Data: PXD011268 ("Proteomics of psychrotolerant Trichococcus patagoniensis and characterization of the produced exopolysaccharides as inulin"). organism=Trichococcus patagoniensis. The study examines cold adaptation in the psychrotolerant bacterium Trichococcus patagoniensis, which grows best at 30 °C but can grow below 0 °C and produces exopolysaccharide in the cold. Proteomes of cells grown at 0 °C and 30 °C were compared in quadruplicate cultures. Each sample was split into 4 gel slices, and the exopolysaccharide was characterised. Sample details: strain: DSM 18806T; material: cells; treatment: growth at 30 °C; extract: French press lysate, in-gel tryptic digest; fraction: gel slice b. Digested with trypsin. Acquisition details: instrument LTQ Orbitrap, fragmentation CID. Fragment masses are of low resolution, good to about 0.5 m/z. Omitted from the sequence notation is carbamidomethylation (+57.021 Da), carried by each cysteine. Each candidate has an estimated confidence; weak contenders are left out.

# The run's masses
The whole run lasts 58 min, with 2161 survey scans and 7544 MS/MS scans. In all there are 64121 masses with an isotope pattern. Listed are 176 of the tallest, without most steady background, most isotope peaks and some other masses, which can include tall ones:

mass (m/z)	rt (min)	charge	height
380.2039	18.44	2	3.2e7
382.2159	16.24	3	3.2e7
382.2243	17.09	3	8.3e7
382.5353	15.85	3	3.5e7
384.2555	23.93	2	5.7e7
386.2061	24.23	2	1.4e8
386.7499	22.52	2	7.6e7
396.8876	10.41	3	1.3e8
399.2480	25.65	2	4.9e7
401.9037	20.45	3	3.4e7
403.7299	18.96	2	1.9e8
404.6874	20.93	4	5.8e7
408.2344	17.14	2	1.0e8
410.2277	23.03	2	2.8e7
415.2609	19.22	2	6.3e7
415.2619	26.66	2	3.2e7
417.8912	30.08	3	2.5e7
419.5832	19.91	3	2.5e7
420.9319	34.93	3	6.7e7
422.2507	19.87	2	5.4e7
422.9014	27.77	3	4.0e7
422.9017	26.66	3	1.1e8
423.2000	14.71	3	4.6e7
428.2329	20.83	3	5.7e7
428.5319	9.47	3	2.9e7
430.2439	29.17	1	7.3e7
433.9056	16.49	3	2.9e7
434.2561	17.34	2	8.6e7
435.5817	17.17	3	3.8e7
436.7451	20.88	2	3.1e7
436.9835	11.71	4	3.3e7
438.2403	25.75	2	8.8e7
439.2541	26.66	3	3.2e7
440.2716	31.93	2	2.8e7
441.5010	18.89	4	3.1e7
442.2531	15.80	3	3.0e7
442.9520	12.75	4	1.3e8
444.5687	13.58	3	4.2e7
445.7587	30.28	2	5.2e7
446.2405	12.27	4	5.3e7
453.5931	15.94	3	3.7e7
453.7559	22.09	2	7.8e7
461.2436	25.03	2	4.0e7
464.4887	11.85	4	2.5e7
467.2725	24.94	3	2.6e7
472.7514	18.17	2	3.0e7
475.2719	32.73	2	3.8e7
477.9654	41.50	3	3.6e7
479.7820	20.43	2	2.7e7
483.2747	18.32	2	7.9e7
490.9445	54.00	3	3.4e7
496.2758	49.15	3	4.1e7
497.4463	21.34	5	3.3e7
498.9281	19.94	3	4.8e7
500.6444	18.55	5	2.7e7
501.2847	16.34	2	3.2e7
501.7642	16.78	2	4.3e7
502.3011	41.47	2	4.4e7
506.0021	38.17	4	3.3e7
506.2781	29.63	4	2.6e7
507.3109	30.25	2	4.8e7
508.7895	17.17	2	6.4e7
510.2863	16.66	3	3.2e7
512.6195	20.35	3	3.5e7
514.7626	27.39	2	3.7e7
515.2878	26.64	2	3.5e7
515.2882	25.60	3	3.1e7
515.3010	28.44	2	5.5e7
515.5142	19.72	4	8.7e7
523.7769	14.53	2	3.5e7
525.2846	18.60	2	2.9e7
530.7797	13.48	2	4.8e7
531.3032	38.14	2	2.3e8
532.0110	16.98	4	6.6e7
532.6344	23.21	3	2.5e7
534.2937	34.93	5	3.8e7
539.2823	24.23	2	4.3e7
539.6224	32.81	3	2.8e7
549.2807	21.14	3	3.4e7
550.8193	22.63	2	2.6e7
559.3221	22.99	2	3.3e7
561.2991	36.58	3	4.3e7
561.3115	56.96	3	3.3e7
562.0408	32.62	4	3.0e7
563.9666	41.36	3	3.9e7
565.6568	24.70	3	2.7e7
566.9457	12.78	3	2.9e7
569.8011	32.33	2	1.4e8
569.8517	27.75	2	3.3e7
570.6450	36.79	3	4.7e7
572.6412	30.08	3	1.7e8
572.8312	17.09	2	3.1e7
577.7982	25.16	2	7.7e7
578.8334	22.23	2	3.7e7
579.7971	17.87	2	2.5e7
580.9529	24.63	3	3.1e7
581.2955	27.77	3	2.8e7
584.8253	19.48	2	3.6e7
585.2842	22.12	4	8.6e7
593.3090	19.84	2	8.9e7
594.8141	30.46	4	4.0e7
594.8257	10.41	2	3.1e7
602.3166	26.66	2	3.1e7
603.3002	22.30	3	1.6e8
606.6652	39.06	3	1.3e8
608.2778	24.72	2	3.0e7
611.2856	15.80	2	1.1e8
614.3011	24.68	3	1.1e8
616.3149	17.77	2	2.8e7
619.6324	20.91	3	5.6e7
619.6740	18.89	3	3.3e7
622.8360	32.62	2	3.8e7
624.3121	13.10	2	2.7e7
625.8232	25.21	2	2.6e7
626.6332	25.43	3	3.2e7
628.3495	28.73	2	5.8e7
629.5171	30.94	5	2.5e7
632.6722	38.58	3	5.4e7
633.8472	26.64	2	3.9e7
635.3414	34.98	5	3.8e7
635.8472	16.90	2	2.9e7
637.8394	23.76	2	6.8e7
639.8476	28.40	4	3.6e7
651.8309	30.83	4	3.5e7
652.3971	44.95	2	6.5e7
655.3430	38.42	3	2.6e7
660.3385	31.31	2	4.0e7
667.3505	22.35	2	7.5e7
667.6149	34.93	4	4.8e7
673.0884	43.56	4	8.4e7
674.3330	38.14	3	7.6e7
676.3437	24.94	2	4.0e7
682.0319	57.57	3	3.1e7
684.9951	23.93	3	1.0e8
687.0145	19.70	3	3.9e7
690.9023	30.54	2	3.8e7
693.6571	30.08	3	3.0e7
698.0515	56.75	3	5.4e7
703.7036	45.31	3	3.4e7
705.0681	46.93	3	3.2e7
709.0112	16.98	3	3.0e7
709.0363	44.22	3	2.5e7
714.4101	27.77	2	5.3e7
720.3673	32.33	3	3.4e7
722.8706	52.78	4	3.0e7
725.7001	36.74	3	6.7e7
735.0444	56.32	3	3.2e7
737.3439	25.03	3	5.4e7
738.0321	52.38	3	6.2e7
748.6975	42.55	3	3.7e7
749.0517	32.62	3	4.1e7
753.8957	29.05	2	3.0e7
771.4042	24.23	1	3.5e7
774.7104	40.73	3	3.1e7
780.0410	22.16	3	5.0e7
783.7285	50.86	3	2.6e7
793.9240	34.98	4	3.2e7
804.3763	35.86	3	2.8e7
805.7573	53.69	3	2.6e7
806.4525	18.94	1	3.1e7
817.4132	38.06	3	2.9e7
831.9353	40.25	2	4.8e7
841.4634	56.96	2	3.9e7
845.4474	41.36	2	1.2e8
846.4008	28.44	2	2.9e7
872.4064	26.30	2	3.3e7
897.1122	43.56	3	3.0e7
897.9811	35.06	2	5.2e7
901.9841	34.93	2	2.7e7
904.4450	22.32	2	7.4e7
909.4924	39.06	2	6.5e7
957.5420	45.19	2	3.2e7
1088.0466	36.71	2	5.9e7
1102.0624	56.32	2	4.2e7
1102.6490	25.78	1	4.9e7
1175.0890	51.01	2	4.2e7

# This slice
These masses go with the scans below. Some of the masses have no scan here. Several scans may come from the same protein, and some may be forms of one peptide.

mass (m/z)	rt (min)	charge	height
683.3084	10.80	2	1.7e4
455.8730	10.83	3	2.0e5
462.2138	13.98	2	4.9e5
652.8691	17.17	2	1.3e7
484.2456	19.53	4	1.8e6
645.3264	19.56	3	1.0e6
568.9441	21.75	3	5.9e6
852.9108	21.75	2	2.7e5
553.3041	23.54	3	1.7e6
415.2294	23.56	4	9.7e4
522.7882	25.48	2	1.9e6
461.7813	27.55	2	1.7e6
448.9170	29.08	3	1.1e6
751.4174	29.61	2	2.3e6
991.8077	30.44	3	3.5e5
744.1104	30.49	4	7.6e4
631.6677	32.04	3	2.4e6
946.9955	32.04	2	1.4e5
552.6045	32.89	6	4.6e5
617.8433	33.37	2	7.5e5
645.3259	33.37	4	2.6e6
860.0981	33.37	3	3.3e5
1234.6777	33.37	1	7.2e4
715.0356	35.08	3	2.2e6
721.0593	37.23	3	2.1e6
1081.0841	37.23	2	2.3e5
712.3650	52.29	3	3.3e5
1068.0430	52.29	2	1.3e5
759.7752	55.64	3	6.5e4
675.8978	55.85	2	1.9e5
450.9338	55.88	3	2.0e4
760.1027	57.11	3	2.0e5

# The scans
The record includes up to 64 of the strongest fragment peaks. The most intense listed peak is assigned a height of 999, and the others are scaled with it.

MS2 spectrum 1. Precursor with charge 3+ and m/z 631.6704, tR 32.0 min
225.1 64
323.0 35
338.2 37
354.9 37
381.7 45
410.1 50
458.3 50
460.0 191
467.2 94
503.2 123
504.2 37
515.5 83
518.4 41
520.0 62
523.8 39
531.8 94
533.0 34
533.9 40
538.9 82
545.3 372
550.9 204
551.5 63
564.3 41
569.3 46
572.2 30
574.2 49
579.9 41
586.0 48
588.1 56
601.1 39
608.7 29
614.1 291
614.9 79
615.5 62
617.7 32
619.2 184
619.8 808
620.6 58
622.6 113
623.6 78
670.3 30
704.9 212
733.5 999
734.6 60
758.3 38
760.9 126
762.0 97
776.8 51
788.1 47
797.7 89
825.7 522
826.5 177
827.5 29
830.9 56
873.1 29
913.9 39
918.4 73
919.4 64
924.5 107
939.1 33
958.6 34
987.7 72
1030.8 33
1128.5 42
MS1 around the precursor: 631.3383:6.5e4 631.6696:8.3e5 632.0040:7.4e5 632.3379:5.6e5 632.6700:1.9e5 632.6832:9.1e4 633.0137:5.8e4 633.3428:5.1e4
Call: EIGQGFNTQPIKLEYR - very strong
Annotation:
| m/z | ion |
|---|---|
| 338.2 | y2 |
| 460.0 | y7++ |
| 467.2 | y3 |
| 523.8 | y8++ |
| 550.9 | y14+++ |
| 614.1 | b6-H2O |
| 622.6 | y10-H2O++ |
| 704.9 | y11++ or b13-H2O++ |
| 733.5 | y12++ |
| 797.7 | y13++ |
| 825.7 | y14++ |
| 918.4 | y7 |

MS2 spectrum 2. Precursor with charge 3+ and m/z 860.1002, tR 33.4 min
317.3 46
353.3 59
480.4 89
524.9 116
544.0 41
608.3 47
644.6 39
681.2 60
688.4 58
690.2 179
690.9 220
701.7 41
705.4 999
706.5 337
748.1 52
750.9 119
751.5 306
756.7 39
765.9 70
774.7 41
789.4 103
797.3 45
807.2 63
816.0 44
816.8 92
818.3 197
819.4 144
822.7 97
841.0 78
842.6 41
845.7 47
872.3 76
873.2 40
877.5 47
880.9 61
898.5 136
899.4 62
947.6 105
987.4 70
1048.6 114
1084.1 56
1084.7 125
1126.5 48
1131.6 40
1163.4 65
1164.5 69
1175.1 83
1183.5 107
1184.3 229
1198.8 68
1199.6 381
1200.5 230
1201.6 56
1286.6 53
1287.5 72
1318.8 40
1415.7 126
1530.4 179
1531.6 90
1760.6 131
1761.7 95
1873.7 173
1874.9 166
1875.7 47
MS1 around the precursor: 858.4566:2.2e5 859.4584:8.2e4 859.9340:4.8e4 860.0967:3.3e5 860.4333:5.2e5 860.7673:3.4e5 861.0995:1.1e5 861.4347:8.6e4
Call: IVDAIRETWDSEDTEIPKYAAR - very strong
Annotation:
| m/z | ion |
|---|---|
| 317.3 | y3 |
| 353.3 | y6++ |
| 480.4 | y4 |
| 524.9 | y9++ |
| 608.3 | y5 |
| 688.4 | y6-NH3 |
| 690.2 | y12++ |
| 705.4 | y6 |
| 706.5 | y6 M+1 |
| 748.1 | y13++ |
| 751.5 | y19+++ |
| 765.9 | b13++ |
| 789.4 | y20+++ |
| 797.3 | b7 |
| 818.3 | y7 |
| 822.7 | y21+++ |
| 841.0 | y14++ |
| 880.9 | b15++ |
| 898.5 | b8 |
| 899.4 | b8 M+1 |
| 947.6 | y8 |
| 1048.6 | y9 |
| 1084.7 | b9 |
| 1131.6 | b19++ |
| 1163.4 | y10 |
| 1183.5 | y20++ |
| 1199.6 | b10 |
| 1200.5 | b10 M+1 |
| 1286.6 | b11 |
| 1415.7 | b12 |
| 1760.6 | b15 |
| 1761.7 | b15 M+1 |
| 1873.7 | b16 |
| 1874.9 | b16 M+1 |

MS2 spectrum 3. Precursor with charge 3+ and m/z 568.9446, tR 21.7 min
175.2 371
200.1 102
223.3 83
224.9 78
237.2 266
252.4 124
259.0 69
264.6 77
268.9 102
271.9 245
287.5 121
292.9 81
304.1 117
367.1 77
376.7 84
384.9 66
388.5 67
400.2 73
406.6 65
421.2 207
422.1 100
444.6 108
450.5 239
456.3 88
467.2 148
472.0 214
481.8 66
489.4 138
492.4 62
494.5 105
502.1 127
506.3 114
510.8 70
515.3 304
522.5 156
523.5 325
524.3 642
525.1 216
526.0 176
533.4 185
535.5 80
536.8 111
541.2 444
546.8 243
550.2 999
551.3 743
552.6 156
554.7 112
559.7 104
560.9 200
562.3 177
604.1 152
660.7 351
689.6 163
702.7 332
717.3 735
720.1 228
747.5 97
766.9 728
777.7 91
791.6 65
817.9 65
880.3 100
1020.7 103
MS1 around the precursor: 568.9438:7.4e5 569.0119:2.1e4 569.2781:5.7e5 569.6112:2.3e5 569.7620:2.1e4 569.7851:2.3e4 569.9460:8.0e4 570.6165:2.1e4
Call: TAVLNADDETIHSYR - very strong
Annotation:
| m/z | ion |
|---|---|
| 175.2 | y1 |
| 367.1 | b4-H2O |
| 456.3 | b9-H2O++ |
| 510.8 | y8++ |
| 535.5 | y14+++ |
| 562.3 | y4 |
| 604.1 | y10++ |
| 660.7 | y11++ |
| 717.3 | y12++ |
| 766.9 | y13++ |
| 1020.7 | y8 |

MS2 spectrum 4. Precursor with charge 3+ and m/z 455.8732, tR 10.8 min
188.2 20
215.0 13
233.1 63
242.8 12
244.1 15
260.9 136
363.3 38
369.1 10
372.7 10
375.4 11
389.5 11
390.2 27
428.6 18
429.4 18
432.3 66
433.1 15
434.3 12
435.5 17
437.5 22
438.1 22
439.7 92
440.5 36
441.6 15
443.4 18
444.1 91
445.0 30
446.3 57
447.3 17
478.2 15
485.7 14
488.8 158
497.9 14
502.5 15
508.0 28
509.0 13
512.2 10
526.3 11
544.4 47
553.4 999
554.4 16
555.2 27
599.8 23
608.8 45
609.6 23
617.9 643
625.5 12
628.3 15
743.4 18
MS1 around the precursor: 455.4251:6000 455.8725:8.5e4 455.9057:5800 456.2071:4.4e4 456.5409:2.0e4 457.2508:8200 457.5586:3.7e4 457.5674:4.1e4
Call: MEEINRDDSTR - very strong
Annotation:
| m/z | ion |
|---|---|
| 233.1 | a2 |
| 260.9 | b2 |
| 363.3 | y3 |
| 390.2 | b3 |
| 432.3 | y7++ |
| 488.8 | y8++ |
| 544.4 | y9-H2O++ |
| 553.4 | y9++ |
| 608.8 | y10-H2O++ |
| 617.9 | y10++ |

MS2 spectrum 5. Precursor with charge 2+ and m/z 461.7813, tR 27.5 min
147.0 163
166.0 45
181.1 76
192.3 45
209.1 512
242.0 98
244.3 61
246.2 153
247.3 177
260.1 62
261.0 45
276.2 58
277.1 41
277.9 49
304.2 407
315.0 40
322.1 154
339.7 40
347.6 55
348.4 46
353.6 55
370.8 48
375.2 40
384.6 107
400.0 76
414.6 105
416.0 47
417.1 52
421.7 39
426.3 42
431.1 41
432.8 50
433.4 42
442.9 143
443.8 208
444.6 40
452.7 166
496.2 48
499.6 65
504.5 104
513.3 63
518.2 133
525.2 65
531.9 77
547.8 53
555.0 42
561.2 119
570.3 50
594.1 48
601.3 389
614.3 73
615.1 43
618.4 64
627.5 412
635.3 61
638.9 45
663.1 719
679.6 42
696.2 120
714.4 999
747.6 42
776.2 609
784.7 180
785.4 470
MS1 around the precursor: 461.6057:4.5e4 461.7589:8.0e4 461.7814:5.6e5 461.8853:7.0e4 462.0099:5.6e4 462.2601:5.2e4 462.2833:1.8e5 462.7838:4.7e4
Call: HALPLMLK - very strong
Annotation:
| m/z | ion |
|---|---|
| 147.0 | y1 |
| 181.1 | a2 |
| 209.1 | b2 |
| 242.0 | y2-H2O |
| 260.1 | y2 |
| 304.2 | b3-H2O |
| 322.1 | b3 |
| 452.7 | parent-H2O++ |
| 504.5 | y4 |
| 601.3 | y5 |
| 663.1 | b6 |
| 714.4 | y6 |
| 776.2 | b7 |
| 785.4 | y7 |

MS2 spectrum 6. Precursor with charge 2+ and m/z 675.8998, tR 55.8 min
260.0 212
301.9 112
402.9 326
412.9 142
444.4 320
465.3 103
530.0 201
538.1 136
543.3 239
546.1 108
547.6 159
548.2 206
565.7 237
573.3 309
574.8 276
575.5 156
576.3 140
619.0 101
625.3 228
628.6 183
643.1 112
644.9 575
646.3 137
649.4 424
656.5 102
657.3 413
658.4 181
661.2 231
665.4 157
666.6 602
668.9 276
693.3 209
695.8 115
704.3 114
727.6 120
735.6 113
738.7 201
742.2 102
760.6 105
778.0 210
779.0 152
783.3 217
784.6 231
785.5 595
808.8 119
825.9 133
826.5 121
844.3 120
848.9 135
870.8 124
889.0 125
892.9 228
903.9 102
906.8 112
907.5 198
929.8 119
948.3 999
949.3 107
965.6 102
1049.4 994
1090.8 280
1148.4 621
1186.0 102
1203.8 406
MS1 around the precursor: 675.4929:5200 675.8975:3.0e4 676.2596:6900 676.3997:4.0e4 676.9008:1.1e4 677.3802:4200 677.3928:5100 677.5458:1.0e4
Call: TTVTYLVEAILK - very strong
Annotation:
| m/z | ion |
|---|---|
| 260.0 | y2 |
| 301.9 | b3 |
| 402.9 | b4 |
| 444.4 | y4 |
| 538.1 | a5 |
| 548.2 | b5-H2O |
| 573.3 | y5 |
| 574.8 | y10++ |
| 625.3 | y11++ |
| 661.2 | b6-H2O |
| 666.6 | parent-H2O++ |
| 785.5 | y7 |
| 907.5 | b8 |
| 948.3 | y8 |
| 949.3 | y8 M+1 |
| 1049.4 | y9 |
| 1148.4 | y10 |

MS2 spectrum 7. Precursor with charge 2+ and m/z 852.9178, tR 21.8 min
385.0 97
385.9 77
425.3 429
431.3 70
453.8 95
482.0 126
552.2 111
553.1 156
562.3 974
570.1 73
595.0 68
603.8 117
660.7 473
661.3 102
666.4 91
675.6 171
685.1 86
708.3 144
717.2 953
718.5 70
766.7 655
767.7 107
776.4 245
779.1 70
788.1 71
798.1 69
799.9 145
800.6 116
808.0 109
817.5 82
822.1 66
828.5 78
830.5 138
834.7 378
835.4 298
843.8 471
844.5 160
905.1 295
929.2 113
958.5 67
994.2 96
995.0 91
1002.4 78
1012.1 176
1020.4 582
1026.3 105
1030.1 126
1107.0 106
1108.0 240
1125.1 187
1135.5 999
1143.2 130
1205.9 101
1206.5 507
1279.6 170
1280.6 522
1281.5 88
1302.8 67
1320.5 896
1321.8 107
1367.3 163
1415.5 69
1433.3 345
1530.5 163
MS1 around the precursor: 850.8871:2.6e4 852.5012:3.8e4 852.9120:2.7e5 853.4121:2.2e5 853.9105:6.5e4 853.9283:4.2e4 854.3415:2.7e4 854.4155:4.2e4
Same neutral mass as scan 3, at another charge and at about the same time. Shared peaks include scan 3's y4, y8, y10++, y11++, y12++ and y13++.
Call: TAVLNADDETIHSYR - very strong
Annotation:
| m/z | ion |
|---|---|
| 385.0 | b4 |
| 425.3 | y3 |
| 482.0 | b5-NH3 |
| 552.2 | b6-H2O |
| 553.1 | b6-NH3 |
| 562.3 | y4 |
| 570.1 | b6 |
| 603.8 | y10++ |
| 660.7 | y11++ |
| 675.6 | y5 or b13-H2O++ |
| 717.2 | y12++ |
| 766.7 | y13++ |
| 776.4 | y6 |
| 843.8 | parent-H2O++ |
| 929.2 | b9 |
| 1020.4 | y8 |
| 1135.5 | y9 |
| 1206.5 | y10 |
| 1280.6 | b12 |
| 1281.5 | b12 M+1 |
| 1302.8 | y11-H2O |
| 1320.5 | y11 |
| 1415.5 | y12-H2O |
| 1433.3 | y12 |
| 1530.5 | b14 |

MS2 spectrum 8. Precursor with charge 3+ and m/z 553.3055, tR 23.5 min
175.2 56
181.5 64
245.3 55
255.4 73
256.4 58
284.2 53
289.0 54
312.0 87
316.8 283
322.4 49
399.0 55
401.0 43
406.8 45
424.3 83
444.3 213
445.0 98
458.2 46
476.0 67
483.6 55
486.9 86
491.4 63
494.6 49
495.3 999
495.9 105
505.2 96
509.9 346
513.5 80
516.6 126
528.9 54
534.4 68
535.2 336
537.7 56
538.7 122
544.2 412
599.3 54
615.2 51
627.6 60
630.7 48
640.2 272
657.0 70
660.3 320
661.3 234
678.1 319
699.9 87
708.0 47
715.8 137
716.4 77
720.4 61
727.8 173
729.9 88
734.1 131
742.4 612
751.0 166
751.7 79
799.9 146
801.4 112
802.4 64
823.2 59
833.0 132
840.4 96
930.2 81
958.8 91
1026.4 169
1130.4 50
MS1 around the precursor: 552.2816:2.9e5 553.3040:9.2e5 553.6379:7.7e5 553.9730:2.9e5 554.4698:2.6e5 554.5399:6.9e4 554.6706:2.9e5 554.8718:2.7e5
Call: RAAVLESIADRTAER - very strong
Annotation:
| m/z | ion |
|---|---|
| 316.8 | y5++ |
| 458.2 | y4-H2O |
| 476.0 | y4 |
| 495.3 | b14+++ |
| 505.2 | b10-NH3++ or b10-H2O++ |
| 509.9 | y9++ |
| 615.2 | y5-NH3 |
| 630.7 | y11++ |
| 640.2 | b6 |
| 678.1 | b13++ |
| 715.8 | y13++ |
| 742.4 | b14++ |
| 801.4 | y7-NH3 |
| 802.4 | y7-NH3 M+1 |
| 840.4 | b8 |
| 1026.4 | b10 |

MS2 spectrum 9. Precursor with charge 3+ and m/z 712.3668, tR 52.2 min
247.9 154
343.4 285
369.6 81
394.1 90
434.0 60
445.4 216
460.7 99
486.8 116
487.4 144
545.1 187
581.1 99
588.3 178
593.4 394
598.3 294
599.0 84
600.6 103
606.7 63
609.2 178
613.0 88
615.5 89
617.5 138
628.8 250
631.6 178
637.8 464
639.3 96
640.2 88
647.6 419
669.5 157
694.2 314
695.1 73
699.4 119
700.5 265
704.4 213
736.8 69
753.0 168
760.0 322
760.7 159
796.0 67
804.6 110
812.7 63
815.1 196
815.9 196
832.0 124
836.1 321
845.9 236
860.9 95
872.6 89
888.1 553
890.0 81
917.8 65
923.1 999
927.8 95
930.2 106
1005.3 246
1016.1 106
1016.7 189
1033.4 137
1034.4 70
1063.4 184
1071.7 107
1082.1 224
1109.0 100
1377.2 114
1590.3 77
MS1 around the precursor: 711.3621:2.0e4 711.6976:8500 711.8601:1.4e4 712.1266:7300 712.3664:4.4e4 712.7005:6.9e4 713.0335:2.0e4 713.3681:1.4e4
Call: MANGIADDFVSTALLATTAPR - strong
Annotation:
| m/z | ion |
|---|---|
| 343.4 | y3 |
| 545.1 | y5 |
| 598.3 | y6-H2O |
| 647.6 | b13++ |
| 760.0 | b15++ |
| 796.0 | b16++ |
| 872.6 | y17-H2O++ |
| 888.1 | b18-H2O++ |

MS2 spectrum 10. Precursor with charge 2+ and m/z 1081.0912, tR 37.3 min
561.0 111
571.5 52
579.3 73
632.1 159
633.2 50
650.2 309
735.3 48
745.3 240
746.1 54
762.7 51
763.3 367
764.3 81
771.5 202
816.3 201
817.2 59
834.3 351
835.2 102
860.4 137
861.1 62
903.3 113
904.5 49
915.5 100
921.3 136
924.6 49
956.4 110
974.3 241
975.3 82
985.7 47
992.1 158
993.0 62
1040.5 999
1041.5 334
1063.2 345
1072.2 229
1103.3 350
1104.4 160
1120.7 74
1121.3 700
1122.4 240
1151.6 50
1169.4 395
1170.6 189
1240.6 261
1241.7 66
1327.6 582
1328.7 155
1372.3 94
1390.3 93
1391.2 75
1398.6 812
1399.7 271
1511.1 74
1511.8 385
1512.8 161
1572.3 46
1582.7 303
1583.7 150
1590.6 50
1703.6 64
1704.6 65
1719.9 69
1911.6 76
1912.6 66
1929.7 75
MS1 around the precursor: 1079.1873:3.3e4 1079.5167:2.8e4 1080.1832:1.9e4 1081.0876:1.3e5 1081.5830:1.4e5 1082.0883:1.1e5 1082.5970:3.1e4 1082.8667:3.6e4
Call: EAIQHAIASAEPGDTVILLGR - very strong
Annotation:
| m/z | ion |
|---|---|
| 561.0 | b5-H2O or b11++ |
| 571.5 | y5 |
| 579.3 | b5 |
| 632.1 | b6-H2O |
| 650.2 | b6 |
| 735.3 | a7 |
| 745.3 | b7-H2O |
| 746.1 | b7-H2O M+1 |
| 763.3 | b7 |
| 764.3 | b7 M+1 |
| 771.5 | y7 |
| 816.3 | b8-H2O |
| 834.3 | b8 |
| 835.2 | b8 M+1 |
| 860.4 | y17++ |
| 903.3 | b9-H2O |
| 915.5 | y18-H2O++ |
| 921.3 | b9 |
| 924.6 | y18++ |
| 1040.5 | y10 |
| 1041.5 | y10 M+1 |
| 1072.2 | parent-H2O++ |
| 1121.3 | b11 |
| 1122.4 | b11 M+1 |
| 1151.6 | y11-H2O |
| 1169.4 | y11 |
| 1170.6 | y11 M+1 |
| 1240.6 | y12 |
| 1241.7 | y12 M+1 |
| 1327.6 | y13 |
| 1328.7 | y13 M+1 |
| 1398.6 | y14 |
| 1399.7 | y14 M+1 |
| 1511.8 | y15 |
| 1512.8 | y15 M+1 |
| 1582.7 | y16 |
| 1583.7 | y16 M+1 |
| 1590.6 | b16 |
| 1719.9 | y17 |

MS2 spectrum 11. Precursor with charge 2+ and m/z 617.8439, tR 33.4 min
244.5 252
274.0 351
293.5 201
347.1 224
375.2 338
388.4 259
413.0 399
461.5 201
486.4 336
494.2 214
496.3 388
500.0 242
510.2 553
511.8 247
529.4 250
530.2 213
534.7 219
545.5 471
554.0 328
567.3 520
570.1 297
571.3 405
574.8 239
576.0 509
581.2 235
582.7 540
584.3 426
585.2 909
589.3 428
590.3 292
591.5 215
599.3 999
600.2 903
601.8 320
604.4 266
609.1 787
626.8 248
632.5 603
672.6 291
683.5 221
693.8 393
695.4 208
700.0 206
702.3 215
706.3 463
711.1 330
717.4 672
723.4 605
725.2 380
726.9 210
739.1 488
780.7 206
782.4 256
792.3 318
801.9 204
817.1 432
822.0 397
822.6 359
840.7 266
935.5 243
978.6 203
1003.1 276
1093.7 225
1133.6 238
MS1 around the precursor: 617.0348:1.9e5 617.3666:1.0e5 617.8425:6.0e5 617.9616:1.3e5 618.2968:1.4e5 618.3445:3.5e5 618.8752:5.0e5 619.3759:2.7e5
Call: LSVIVNVGDYR - very strong
Annotation:
| m/z | ion |
|---|---|
| 413.0 | b4 |
| 494.2 | b5-H2O |
| 510.2 | y4 |
| 609.1 | y5 |
| 723.4 | y6 |
| 725.2 | b7 |
| 782.4 | b8 |
| 822.0 | y7 |
| 935.5 | y8 |

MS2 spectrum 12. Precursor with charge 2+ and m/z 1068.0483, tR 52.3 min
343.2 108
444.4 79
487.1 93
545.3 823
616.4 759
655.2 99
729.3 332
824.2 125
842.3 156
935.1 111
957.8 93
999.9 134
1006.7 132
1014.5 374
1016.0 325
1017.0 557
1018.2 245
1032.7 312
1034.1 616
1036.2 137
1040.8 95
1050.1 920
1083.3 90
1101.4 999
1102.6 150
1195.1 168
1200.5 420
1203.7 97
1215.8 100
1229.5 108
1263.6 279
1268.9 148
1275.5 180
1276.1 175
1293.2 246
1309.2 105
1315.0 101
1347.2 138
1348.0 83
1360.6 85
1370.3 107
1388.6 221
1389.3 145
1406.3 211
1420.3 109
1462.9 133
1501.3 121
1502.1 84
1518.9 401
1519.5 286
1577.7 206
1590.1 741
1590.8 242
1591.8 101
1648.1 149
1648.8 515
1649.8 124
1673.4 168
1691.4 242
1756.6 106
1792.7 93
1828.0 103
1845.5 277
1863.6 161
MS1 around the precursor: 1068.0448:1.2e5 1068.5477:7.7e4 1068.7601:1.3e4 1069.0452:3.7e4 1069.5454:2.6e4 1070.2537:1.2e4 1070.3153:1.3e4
Call: MANGIADDFVSTALLATTAPR - very strong
Annotation:
| m/z | ion |
|---|---|
| 343.2 | y3 |
| 444.4 | y4 |
| 487.1 | b5 |
| 545.3 | y5 |
| 616.4 | y6 |
| 655.2 | b7-H2O |
| 729.3 | y7 |
| 842.3 | y8 |
| 935.1 | b9 |
| 1014.5 | y10 |
| 1034.1 | b10 |
| 1101.4 | y11 |
| 1102.6 | y11 M+1 |
| 1200.5 | y12 |
| 1275.5 | b13-H2O |
| 1388.6 | b14-H2O |
| 1406.3 | b14 |
| 1462.9 | y14 |
| 1519.5 | b15 |
| 1577.7 | y15 |
| 1590.8 | b16 |
| 1591.8 | b16 M+1 |
| 1648.8 | y16 |
| 1649.8 | y16 M+1 |
| 1792.7 | b18 |
| 1863.6 | b19 |

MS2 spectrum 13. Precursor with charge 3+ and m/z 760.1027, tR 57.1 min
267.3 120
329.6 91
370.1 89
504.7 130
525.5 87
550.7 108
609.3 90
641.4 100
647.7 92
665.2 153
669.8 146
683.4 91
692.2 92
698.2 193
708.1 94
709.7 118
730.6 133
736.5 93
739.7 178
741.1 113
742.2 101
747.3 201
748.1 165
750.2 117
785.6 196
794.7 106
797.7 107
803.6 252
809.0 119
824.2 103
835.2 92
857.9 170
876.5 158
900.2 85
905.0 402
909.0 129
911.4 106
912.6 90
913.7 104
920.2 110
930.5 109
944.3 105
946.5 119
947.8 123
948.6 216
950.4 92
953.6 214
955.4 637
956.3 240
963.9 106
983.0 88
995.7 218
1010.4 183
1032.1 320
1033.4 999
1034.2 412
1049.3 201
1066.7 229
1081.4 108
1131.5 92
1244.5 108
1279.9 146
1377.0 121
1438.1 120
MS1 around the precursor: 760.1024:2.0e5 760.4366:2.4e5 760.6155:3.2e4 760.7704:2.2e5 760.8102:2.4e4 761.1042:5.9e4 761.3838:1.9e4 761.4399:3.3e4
Call: VIGVTGTN(deam)GKTTVTYLVEAILK - strong
Annotation:
| m/z | ion |
|---|---|
| 525.5 | y9++ |
| 747.3 | b15++ |
| 785.6 | y7 |
| 876.5 | y16++ |
| 905.0 | y17++ |
| 911.4 | b10-NH3 |
| 930.5 | y8-H2O |
| 948.6 | y8 |
| 953.6 | b19++ |
| 955.4 | y18++ |
| 1010.4 | b20++ |
| 1033.4 | y20++ |
| 1066.7 | b21++ |

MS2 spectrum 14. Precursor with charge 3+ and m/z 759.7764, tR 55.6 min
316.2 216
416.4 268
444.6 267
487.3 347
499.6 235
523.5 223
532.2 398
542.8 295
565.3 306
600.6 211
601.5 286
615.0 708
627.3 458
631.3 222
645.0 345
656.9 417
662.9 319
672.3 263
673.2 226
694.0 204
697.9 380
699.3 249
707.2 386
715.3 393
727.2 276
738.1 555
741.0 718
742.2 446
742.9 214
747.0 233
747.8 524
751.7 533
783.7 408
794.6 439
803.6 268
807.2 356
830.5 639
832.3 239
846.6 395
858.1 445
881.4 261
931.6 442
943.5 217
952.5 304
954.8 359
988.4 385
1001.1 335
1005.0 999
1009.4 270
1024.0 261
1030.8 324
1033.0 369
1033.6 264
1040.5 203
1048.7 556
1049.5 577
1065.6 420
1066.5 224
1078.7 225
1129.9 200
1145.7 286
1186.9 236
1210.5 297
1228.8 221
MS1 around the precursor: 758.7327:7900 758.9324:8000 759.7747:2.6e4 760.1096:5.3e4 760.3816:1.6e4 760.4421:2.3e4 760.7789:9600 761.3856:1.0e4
Against scan 6, this peptide measures about 926.52 Da heavier. Recurring here: scan 6's y4 and y9. Moved by the same mass: scan 6's b3 to 1228.8 (b13 here).
Call: VIGVTGTNGKTTVTYLVEAILK - very strong
Annotation:
| m/z | ion |
|---|---|
| 444.6 | y4 |
| 565.3 | b12++ |
| 615.0 | b13++ |
| 672.3 | y6 |
| 747.0 | b15++ |
| 803.6 | b16++ |
| 954.8 | y18++ |
| 1005.0 | y19++ |
| 1009.4 | b20++ |
| 1033.0 | y20++ |
| 1049.5 | y9 |
| 1228.8 | b13 |

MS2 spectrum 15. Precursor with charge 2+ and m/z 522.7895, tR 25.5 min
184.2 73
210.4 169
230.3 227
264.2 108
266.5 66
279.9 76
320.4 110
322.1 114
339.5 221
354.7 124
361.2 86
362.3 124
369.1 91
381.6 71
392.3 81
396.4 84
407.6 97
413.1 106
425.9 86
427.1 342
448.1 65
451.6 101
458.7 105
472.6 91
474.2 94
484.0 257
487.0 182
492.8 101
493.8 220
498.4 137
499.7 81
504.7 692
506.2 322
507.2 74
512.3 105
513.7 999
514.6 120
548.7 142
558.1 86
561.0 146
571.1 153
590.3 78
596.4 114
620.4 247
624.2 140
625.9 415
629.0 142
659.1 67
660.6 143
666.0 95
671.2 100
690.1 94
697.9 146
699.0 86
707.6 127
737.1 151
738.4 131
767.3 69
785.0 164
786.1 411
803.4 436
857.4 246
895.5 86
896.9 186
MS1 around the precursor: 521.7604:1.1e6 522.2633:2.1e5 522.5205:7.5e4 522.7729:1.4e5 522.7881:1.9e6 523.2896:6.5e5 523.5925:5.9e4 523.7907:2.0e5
Call: AAVLESIADR - very strong
Annotation:
| m/z | ion |
|---|---|
| 361.2 | y3 |
| 451.6 | y8++ |
| 474.2 | y4 |
| 484.0 | b5 |
| 513.7 | parent-H2O++ |
| 561.0 | y5 |
| 571.1 | b6 |
| 690.1 | y6 |
| 737.1 | b8-H2O |
| 786.1 | y7-NH3 |
| 803.4 | y7 |

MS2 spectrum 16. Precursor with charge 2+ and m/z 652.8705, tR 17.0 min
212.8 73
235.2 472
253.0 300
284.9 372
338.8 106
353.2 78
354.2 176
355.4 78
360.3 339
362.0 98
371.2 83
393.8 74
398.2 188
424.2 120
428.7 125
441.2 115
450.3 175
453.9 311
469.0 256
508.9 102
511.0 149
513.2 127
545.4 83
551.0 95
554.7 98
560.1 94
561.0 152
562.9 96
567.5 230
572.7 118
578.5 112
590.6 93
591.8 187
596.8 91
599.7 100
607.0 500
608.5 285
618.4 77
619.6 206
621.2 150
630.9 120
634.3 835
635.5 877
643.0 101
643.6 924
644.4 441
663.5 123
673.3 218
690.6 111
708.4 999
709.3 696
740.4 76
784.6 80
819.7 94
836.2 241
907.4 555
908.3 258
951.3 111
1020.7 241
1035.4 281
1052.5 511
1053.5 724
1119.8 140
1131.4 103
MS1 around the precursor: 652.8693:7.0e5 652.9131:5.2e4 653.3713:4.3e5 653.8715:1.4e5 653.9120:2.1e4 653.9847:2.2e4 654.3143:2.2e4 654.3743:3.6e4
Call: RKLTPLEEYR - moderate
Annotation:
| m/z | ion |
|---|---|
| 284.9 | b2 |
| 398.2 | b3 |
| 511.0 | y8++ |
| 643.6 | parent-H2O++ |
| 907.4 | y7 |
| 908.3 | y7 M+1 |
| 1020.7 | y8 |

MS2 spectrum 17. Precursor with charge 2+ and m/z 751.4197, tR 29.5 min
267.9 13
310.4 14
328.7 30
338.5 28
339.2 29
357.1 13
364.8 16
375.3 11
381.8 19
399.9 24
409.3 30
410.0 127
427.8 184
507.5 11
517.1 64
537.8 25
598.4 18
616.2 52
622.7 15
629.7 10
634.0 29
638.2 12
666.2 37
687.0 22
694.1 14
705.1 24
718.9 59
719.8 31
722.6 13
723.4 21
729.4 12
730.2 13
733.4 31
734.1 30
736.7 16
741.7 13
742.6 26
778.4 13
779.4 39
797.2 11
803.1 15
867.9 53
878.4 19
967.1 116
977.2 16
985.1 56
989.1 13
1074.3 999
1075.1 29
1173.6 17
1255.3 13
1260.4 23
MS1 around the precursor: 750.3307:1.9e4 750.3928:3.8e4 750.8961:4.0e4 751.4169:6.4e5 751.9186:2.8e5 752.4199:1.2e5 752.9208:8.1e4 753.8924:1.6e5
Call: VAASVPVVYVPDTGK - very strong
Annotation:
| m/z | ion |
|---|---|
| 399.9 | a5 |
| 410.0 | b5-H2O |
| 427.8 | b5 |
| 517.1 | y5 |
| 537.8 | y10++ |
| 616.2 | y6 |
| 666.2 | y13++ |
| 705.1 | b8-H2O |
| 723.4 | b8 |
| 967.1 | b10-H2O |
| 1074.3 | y10 |
| 1260.4 | y12 |

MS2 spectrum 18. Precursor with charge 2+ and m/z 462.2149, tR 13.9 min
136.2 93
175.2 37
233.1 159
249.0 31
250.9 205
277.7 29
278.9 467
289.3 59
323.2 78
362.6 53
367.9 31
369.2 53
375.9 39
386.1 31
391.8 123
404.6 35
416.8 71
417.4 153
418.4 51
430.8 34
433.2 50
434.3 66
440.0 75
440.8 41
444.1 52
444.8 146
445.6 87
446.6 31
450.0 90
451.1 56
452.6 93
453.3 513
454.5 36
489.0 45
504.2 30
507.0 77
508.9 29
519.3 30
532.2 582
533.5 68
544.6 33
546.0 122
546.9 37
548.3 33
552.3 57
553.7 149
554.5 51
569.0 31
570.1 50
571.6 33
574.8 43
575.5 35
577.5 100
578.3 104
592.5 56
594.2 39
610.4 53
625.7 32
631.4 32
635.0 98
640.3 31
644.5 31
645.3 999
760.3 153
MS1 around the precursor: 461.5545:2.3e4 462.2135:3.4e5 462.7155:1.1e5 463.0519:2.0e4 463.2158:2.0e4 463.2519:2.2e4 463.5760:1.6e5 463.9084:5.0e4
Call: YDLDQNR - very strong
Annotation:
| m/z | ion |
|---|---|
| 250.9 | a2 |
| 278.9 | b2 |
| 391.8 | b3 |
| 453.3 | parent-H2O++ |
| 489.0 | b4-H2O |
| 507.0 | b4 |
| 532.2 | y4 |
| 635.0 | b5 |
| 645.3 | y5 |
| 760.3 | y6 |

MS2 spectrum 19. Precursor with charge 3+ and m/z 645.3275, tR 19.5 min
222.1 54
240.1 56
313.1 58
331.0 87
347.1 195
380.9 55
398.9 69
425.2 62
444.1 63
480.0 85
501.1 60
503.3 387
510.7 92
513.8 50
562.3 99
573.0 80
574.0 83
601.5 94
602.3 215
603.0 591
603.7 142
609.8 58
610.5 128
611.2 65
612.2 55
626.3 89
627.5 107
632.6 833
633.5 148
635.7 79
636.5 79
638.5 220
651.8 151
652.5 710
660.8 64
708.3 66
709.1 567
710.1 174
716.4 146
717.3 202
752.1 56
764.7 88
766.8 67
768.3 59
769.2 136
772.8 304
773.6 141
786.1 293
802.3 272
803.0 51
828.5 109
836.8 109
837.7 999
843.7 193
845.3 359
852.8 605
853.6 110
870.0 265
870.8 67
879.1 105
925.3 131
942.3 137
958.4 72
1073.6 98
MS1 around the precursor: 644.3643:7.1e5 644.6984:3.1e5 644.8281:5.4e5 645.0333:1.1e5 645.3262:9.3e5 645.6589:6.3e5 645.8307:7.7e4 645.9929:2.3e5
Relative to scan 7, the neutral mass is about 229.14 Da heavier. Shared peaks include that scan's y3, y4, y10++, y11++, y12++ and y13++.
Call: TKTAVLNADDETIHSYR - very strong
Annotation:
| m/z | ion |
|---|---|
| 313.1 | b3-H2O |
| 425.2 | y3 |
| 510.7 | y8++ |
| 562.3 | y4 |
| 603.7 | y10++ |
| 651.8 | y11-H2O++ |
| 660.8 | y11++ |
| 708.3 | y12-H2O++ |
| 717.3 | y12++ |
| 766.8 | y13++ |
| 802.3 | y14++ |
| 852.8 | y15++ |

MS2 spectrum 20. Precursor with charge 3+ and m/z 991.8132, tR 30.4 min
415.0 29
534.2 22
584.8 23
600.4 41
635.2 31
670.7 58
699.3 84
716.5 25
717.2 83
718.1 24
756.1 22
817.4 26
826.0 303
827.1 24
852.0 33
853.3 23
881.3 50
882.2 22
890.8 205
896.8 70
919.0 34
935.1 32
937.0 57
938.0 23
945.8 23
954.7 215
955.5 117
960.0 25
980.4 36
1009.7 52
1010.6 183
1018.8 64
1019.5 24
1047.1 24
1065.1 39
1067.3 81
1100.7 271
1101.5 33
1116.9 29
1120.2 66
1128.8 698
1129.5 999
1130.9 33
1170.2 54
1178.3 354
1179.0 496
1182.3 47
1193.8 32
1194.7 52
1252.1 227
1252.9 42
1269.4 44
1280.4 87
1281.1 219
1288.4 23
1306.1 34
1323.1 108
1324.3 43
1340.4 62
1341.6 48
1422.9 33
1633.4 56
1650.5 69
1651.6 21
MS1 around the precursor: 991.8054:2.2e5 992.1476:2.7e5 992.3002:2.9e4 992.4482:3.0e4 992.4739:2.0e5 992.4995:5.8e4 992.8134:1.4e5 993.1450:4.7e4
Call: LGDQGFVGYQEEPNVASDSKTETFVAGK - very strong
Annotation:
| m/z | ion |
|---|---|
| 635.2 | y12++ |
| 717.2 | b7 |
| 718.1 | b7 M+1 |
| 756.1 | b8-H2O |
| 826.0 | y16++ |
| 852.0 | y8 |
| 919.0 | b9-H2O |
| 937.0 | b9 |
| 938.0 | b9 M+1 |
| 954.7 | y18++ |
| 980.4 | y9 |
| 1018.8 | y19++ |
| 1065.1 | b10 |
| 1067.3 | y10 |
| 1100.7 | y20++ |
| 1128.8 | y21++ |
| 1179.0 | y22++ |
| 1182.3 | y11 |
| 1252.1 | y23++ or y12-NH3 |
| 1269.4 | y12 |
| 1281.1 | y24++ |
| 1323.1 | b12 |
| 1324.3 | b12 M+1 |
| 1340.4 | y13 |
| 1341.6 | y13 M+1 |
| 1633.4 | b15 |
| 1650.5 | y16 |
| 1651.6 | y16 M+1 |

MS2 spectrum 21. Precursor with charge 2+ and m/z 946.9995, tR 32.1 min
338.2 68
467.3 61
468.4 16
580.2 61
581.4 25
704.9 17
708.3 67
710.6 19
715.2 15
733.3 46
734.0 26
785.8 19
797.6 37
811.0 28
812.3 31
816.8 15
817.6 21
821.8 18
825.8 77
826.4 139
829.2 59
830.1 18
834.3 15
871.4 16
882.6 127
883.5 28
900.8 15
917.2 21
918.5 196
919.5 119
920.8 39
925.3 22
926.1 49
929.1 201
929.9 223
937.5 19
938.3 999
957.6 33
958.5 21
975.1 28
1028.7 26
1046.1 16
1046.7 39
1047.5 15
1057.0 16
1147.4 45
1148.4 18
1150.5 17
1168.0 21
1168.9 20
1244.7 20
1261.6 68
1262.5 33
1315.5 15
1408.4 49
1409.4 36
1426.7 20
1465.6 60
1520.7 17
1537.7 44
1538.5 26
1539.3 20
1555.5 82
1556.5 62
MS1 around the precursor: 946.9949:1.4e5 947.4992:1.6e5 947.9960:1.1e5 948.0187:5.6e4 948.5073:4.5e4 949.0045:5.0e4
The same neutral mass as scan 1, in a different charge state and at about the same time. Recurring here: that scan's y2, y7, y12++, y13++ and y14++.
Call: EIGQGFNTQPIKLEYR - very strong
Annotation:
| m/z | ion |
|---|---|
| 338.2 | y2 |
| 580.2 | y4 |
| 708.3 | y5 |
| 733.3 | y12++ |
| 797.6 | y13++ |
| 825.8 | y14++ |
| 829.2 | b8-H2O |
| 830.1 | b8-H2O M+1 |
| 882.6 | y15++ |
| 918.5 | y7 |
| 919.5 | y7 M+1 |
| 938.3 | parent-H2O++ |
| 957.6 | b9-H2O |
| 1028.7 | y8-H2O |
| 1046.7 | y8 |
| 1047.5 | y8 M+1 |
| 1147.4 | y9 |
| 1148.4 | y9 M+1 |
| 1261.6 | y10 |
| 1262.5 | y10 M+1 |
| 1426.7 | b13 |
| 1465.6 | y12 |
| 1537.7 | b14-H2O |
| 1538.5 | b14-H2O M+1 |
| 1555.5 | b14 |
| 1556.5 | b14 M+1 |

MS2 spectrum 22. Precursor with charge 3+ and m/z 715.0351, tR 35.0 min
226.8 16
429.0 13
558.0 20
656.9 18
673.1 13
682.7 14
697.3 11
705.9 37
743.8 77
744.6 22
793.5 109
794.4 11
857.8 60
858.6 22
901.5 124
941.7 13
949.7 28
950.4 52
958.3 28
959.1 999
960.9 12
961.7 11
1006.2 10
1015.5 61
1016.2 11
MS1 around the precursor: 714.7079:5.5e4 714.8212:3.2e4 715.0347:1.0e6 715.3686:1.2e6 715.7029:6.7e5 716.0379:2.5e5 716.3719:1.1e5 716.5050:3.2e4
Call: LLDSEVAAEAIELRNEQKD - strong
Annotation:
| m/z | ion |
|---|---|
| 558.0 | b5 |
| 743.8 | y13++ |
| 793.5 | y14++ |
| 857.8 | y15++ |
| 901.5 | y16++ |
| 949.7 | y17-H2O++ |
| 959.1 | y17++ |
| 1015.5 | y18++ |

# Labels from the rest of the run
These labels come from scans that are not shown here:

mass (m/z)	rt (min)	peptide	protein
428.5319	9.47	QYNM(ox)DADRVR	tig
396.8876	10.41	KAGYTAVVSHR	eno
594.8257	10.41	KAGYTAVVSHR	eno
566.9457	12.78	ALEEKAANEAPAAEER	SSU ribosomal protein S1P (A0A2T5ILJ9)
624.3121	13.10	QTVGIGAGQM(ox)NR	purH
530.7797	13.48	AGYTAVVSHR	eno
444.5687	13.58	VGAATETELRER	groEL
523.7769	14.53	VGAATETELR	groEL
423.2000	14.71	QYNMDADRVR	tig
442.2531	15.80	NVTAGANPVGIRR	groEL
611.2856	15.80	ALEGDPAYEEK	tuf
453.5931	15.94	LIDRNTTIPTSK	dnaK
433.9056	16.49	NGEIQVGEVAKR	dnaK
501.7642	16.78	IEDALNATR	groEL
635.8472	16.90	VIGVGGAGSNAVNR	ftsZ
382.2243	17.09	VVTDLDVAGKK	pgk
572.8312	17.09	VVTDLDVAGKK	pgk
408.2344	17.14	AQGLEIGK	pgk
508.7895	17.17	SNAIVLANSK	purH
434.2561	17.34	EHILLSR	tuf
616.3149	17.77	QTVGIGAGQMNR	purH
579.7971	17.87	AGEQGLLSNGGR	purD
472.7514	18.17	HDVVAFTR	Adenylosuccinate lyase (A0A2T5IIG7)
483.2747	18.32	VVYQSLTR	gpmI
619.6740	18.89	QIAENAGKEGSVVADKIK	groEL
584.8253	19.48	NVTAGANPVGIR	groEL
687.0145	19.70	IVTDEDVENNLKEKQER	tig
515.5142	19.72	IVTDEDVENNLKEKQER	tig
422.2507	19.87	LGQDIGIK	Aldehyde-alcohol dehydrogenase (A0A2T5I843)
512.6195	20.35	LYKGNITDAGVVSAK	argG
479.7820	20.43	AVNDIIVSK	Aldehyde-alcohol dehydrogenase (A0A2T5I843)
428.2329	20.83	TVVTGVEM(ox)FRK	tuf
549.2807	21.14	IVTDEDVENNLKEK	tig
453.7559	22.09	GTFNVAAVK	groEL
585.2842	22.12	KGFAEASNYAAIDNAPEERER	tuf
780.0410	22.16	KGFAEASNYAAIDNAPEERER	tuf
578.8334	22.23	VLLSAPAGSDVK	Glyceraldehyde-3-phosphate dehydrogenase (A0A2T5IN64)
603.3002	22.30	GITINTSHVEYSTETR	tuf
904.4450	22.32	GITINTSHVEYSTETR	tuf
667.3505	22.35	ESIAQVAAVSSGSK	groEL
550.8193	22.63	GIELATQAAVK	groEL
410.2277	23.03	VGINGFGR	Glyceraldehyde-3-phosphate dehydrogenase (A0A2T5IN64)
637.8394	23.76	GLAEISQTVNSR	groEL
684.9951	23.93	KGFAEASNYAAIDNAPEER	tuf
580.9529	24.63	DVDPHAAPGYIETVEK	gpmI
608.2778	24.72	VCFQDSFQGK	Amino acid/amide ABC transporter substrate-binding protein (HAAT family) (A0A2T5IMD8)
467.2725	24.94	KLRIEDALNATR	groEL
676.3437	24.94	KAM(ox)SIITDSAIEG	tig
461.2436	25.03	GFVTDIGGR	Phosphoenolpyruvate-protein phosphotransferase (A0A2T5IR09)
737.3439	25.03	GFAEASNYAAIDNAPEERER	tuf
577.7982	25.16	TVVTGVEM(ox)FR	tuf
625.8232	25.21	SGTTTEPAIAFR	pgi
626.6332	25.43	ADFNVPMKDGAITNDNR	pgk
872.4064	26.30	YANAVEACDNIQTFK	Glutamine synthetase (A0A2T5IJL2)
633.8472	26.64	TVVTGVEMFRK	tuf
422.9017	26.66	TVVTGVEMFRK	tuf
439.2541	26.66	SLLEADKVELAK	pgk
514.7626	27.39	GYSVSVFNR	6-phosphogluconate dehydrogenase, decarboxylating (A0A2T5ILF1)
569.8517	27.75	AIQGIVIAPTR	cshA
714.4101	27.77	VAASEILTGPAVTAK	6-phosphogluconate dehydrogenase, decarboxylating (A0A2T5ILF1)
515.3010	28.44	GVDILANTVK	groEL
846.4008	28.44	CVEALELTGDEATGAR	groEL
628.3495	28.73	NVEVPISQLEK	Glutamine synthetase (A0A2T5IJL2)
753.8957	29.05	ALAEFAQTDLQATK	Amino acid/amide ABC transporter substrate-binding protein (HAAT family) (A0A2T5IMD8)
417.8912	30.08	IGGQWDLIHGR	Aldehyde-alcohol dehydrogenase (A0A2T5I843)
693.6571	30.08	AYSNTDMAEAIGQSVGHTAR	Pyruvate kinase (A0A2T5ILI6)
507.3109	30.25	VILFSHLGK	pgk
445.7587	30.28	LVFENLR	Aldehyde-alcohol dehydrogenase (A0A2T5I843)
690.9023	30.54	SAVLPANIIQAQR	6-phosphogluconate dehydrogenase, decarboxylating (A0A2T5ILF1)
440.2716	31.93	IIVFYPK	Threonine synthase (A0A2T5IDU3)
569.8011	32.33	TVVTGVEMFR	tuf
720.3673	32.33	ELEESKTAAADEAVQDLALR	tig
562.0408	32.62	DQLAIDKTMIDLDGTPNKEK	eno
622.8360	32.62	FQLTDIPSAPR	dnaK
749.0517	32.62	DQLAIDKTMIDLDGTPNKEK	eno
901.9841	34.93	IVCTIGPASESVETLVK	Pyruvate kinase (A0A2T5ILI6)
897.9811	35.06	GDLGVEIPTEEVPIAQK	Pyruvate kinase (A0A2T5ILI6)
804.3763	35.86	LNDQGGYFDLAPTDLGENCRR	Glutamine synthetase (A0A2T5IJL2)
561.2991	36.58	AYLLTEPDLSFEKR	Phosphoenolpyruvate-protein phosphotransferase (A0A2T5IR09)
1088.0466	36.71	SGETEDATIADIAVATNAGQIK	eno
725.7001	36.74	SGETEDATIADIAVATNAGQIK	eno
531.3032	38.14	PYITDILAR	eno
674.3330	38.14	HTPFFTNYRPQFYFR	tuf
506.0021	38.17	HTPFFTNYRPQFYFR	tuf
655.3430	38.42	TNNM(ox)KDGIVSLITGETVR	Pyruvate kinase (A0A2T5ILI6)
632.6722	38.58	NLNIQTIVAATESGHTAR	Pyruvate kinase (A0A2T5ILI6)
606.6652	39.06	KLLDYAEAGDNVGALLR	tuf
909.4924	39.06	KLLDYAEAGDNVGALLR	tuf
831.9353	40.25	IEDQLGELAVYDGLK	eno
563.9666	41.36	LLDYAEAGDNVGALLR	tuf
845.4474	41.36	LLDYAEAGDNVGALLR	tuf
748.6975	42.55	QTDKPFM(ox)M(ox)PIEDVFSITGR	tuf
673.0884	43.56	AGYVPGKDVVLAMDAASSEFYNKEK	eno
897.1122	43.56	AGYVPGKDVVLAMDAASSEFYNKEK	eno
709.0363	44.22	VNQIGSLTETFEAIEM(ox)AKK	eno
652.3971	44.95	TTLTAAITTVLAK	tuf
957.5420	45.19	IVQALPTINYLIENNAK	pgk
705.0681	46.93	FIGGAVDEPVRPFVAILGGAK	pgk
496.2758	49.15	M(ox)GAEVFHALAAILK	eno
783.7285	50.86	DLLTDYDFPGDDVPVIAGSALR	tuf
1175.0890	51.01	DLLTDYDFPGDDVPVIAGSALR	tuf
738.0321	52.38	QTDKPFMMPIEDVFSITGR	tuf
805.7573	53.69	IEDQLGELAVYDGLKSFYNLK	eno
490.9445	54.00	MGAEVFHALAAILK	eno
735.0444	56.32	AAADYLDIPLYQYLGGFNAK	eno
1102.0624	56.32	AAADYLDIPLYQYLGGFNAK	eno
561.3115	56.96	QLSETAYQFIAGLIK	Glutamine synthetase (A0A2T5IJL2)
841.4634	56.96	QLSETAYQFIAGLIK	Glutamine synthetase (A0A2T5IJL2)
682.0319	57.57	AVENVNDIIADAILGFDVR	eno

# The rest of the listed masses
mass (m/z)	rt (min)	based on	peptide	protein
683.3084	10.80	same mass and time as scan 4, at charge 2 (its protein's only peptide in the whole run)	MEEINRDDSTR	Peptidoglycan-N-acetylmuramate O-acetyltransferase (A0A2T5IKB0) (rests on one peptide)
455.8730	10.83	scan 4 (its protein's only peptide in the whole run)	MEEINRDDSTR	Peptidoglycan-N-acetylmuramate O-acetyltransferase (A0A2T5IKB0) (rests on one peptide)
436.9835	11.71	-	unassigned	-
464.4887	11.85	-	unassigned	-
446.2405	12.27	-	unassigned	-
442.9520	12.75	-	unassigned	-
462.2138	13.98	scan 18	YDLDQNR	zwf
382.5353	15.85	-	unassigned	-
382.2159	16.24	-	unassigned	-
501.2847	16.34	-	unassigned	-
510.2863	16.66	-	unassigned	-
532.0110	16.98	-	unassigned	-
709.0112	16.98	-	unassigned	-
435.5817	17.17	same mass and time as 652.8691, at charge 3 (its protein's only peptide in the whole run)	RKLTPLEEYR (uncertain)	Probable multidrug resistance protein NorM (A0A2T5IDD1), if the peptide is right (rests on one peptide)
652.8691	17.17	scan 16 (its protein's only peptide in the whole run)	RKLTPLEEYR (uncertain)	Probable multidrug resistance protein NorM (A0A2T5IDD1), if the peptide is right (rests on one peptide)
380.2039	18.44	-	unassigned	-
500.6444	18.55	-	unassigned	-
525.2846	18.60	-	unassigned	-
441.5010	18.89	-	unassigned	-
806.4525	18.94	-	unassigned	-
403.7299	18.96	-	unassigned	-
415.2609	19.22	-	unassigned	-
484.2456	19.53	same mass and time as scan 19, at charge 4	TKTAVLNADDETIHSYR	murE
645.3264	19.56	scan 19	TKTAVLNADDETIHSYR	murE
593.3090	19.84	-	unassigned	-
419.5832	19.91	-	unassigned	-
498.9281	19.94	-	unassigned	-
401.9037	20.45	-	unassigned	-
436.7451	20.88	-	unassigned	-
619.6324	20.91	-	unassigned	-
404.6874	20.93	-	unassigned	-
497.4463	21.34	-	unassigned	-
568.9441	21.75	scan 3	TAVLNADDETIHSYR	murE
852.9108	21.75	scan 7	TAVLNADDETIHSYR	murE
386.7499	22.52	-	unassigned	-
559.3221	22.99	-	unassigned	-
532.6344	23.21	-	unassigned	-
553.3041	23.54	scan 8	RAAVLESIADRTAER	khpB
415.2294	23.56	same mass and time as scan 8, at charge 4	RAAVLESIADRTAER	khpB
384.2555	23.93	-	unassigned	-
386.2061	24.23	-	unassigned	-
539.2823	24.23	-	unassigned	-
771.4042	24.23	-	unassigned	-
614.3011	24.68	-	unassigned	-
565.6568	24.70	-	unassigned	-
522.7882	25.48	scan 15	AAVLESIADR	khpB
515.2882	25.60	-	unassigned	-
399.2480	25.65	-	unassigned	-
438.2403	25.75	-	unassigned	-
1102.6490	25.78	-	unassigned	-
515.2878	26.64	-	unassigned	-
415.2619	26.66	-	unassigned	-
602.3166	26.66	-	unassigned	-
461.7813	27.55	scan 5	HALPLMLK	3-oxoacyl-[acyl-carrier-protein] reductase (A0A2T5IKF3)
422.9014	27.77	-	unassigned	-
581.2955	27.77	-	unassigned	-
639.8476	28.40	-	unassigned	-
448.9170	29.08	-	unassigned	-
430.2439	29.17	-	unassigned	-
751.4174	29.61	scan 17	VAASVPVVYVPDTGK	murE
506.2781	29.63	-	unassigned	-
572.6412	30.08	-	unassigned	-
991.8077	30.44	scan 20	LGDQGFVGYQEEPNVASDSKTETFVAGK	zwf
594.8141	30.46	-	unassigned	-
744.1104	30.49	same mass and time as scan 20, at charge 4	LGDQGFVGYQEEPNVASDSKTETFVAGK	zwf
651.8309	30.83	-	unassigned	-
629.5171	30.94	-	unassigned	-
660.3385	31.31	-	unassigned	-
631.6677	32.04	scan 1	EIGQGFNTQPIKLEYR	zwf
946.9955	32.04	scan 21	EIGQGFNTQPIKLEYR	zwf
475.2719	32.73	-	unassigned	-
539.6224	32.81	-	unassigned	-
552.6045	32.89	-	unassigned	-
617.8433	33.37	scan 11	LSVIVNVGDYR	khpB
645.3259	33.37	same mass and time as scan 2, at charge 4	IVDAIRETWDSEDTEIPKYAAR	zwf
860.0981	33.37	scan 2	IVDAIRETWDSEDTEIPKYAAR	zwf
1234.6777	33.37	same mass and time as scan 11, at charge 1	LSVIVNVGDYR	khpB
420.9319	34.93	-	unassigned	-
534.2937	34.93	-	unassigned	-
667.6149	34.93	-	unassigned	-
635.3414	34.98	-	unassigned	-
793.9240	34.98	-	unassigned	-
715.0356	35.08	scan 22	LLDSEVAAEAIELRNEQKD	murE
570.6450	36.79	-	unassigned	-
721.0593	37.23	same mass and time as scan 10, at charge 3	EAIQHAIASAEPGDTVILLGR	murE
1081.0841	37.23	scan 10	EAIQHAIASAEPGDTVILLGR	murE
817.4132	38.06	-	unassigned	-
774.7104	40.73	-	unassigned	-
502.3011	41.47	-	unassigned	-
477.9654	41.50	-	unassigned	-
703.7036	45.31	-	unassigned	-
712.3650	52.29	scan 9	MANGIADDFVSTALLATTAPR	coaBC
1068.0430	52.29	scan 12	MANGIADDFVSTALLATTAPR	coaBC
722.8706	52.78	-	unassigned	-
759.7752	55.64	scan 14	VIGVTGTNGKTTVTYLVEAILK	murE
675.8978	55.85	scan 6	TTVTYLVEAILK	murE
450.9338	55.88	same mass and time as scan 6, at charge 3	TTVTYLVEAILK	murE
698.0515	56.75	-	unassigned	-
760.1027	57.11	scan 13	VIGVTGTN(deam)GKTTVTYLVEAILK	murE

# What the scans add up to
- Scans 1, 2, 18, 20 and 21: 4 peptides of Glucose-6-phosphate 1-dehydrogenase (zwf, A0A2T5IIY8). These scans cover residues 107-113, 295-322, 391-406 and 446-467 of its 501 residues.
- Scans 3, 6, 7, 10, 13, 14, 17, 19 and 22: 7 peptides of UDP-N-acetylmuramyl-tripeptide synthetase (murE, A0A2T5IMI4). These scans cover residues 75-89, 108-129, 238-254, 444-464 and 479-497 of its 497 residues.
- Scans 8, 11 and 15: 3 peptides of RNA-binding protein KhpB (khpB, A0A2T5IIM1). These scans cover residues 194-204 and 207-221 of its 271 residues.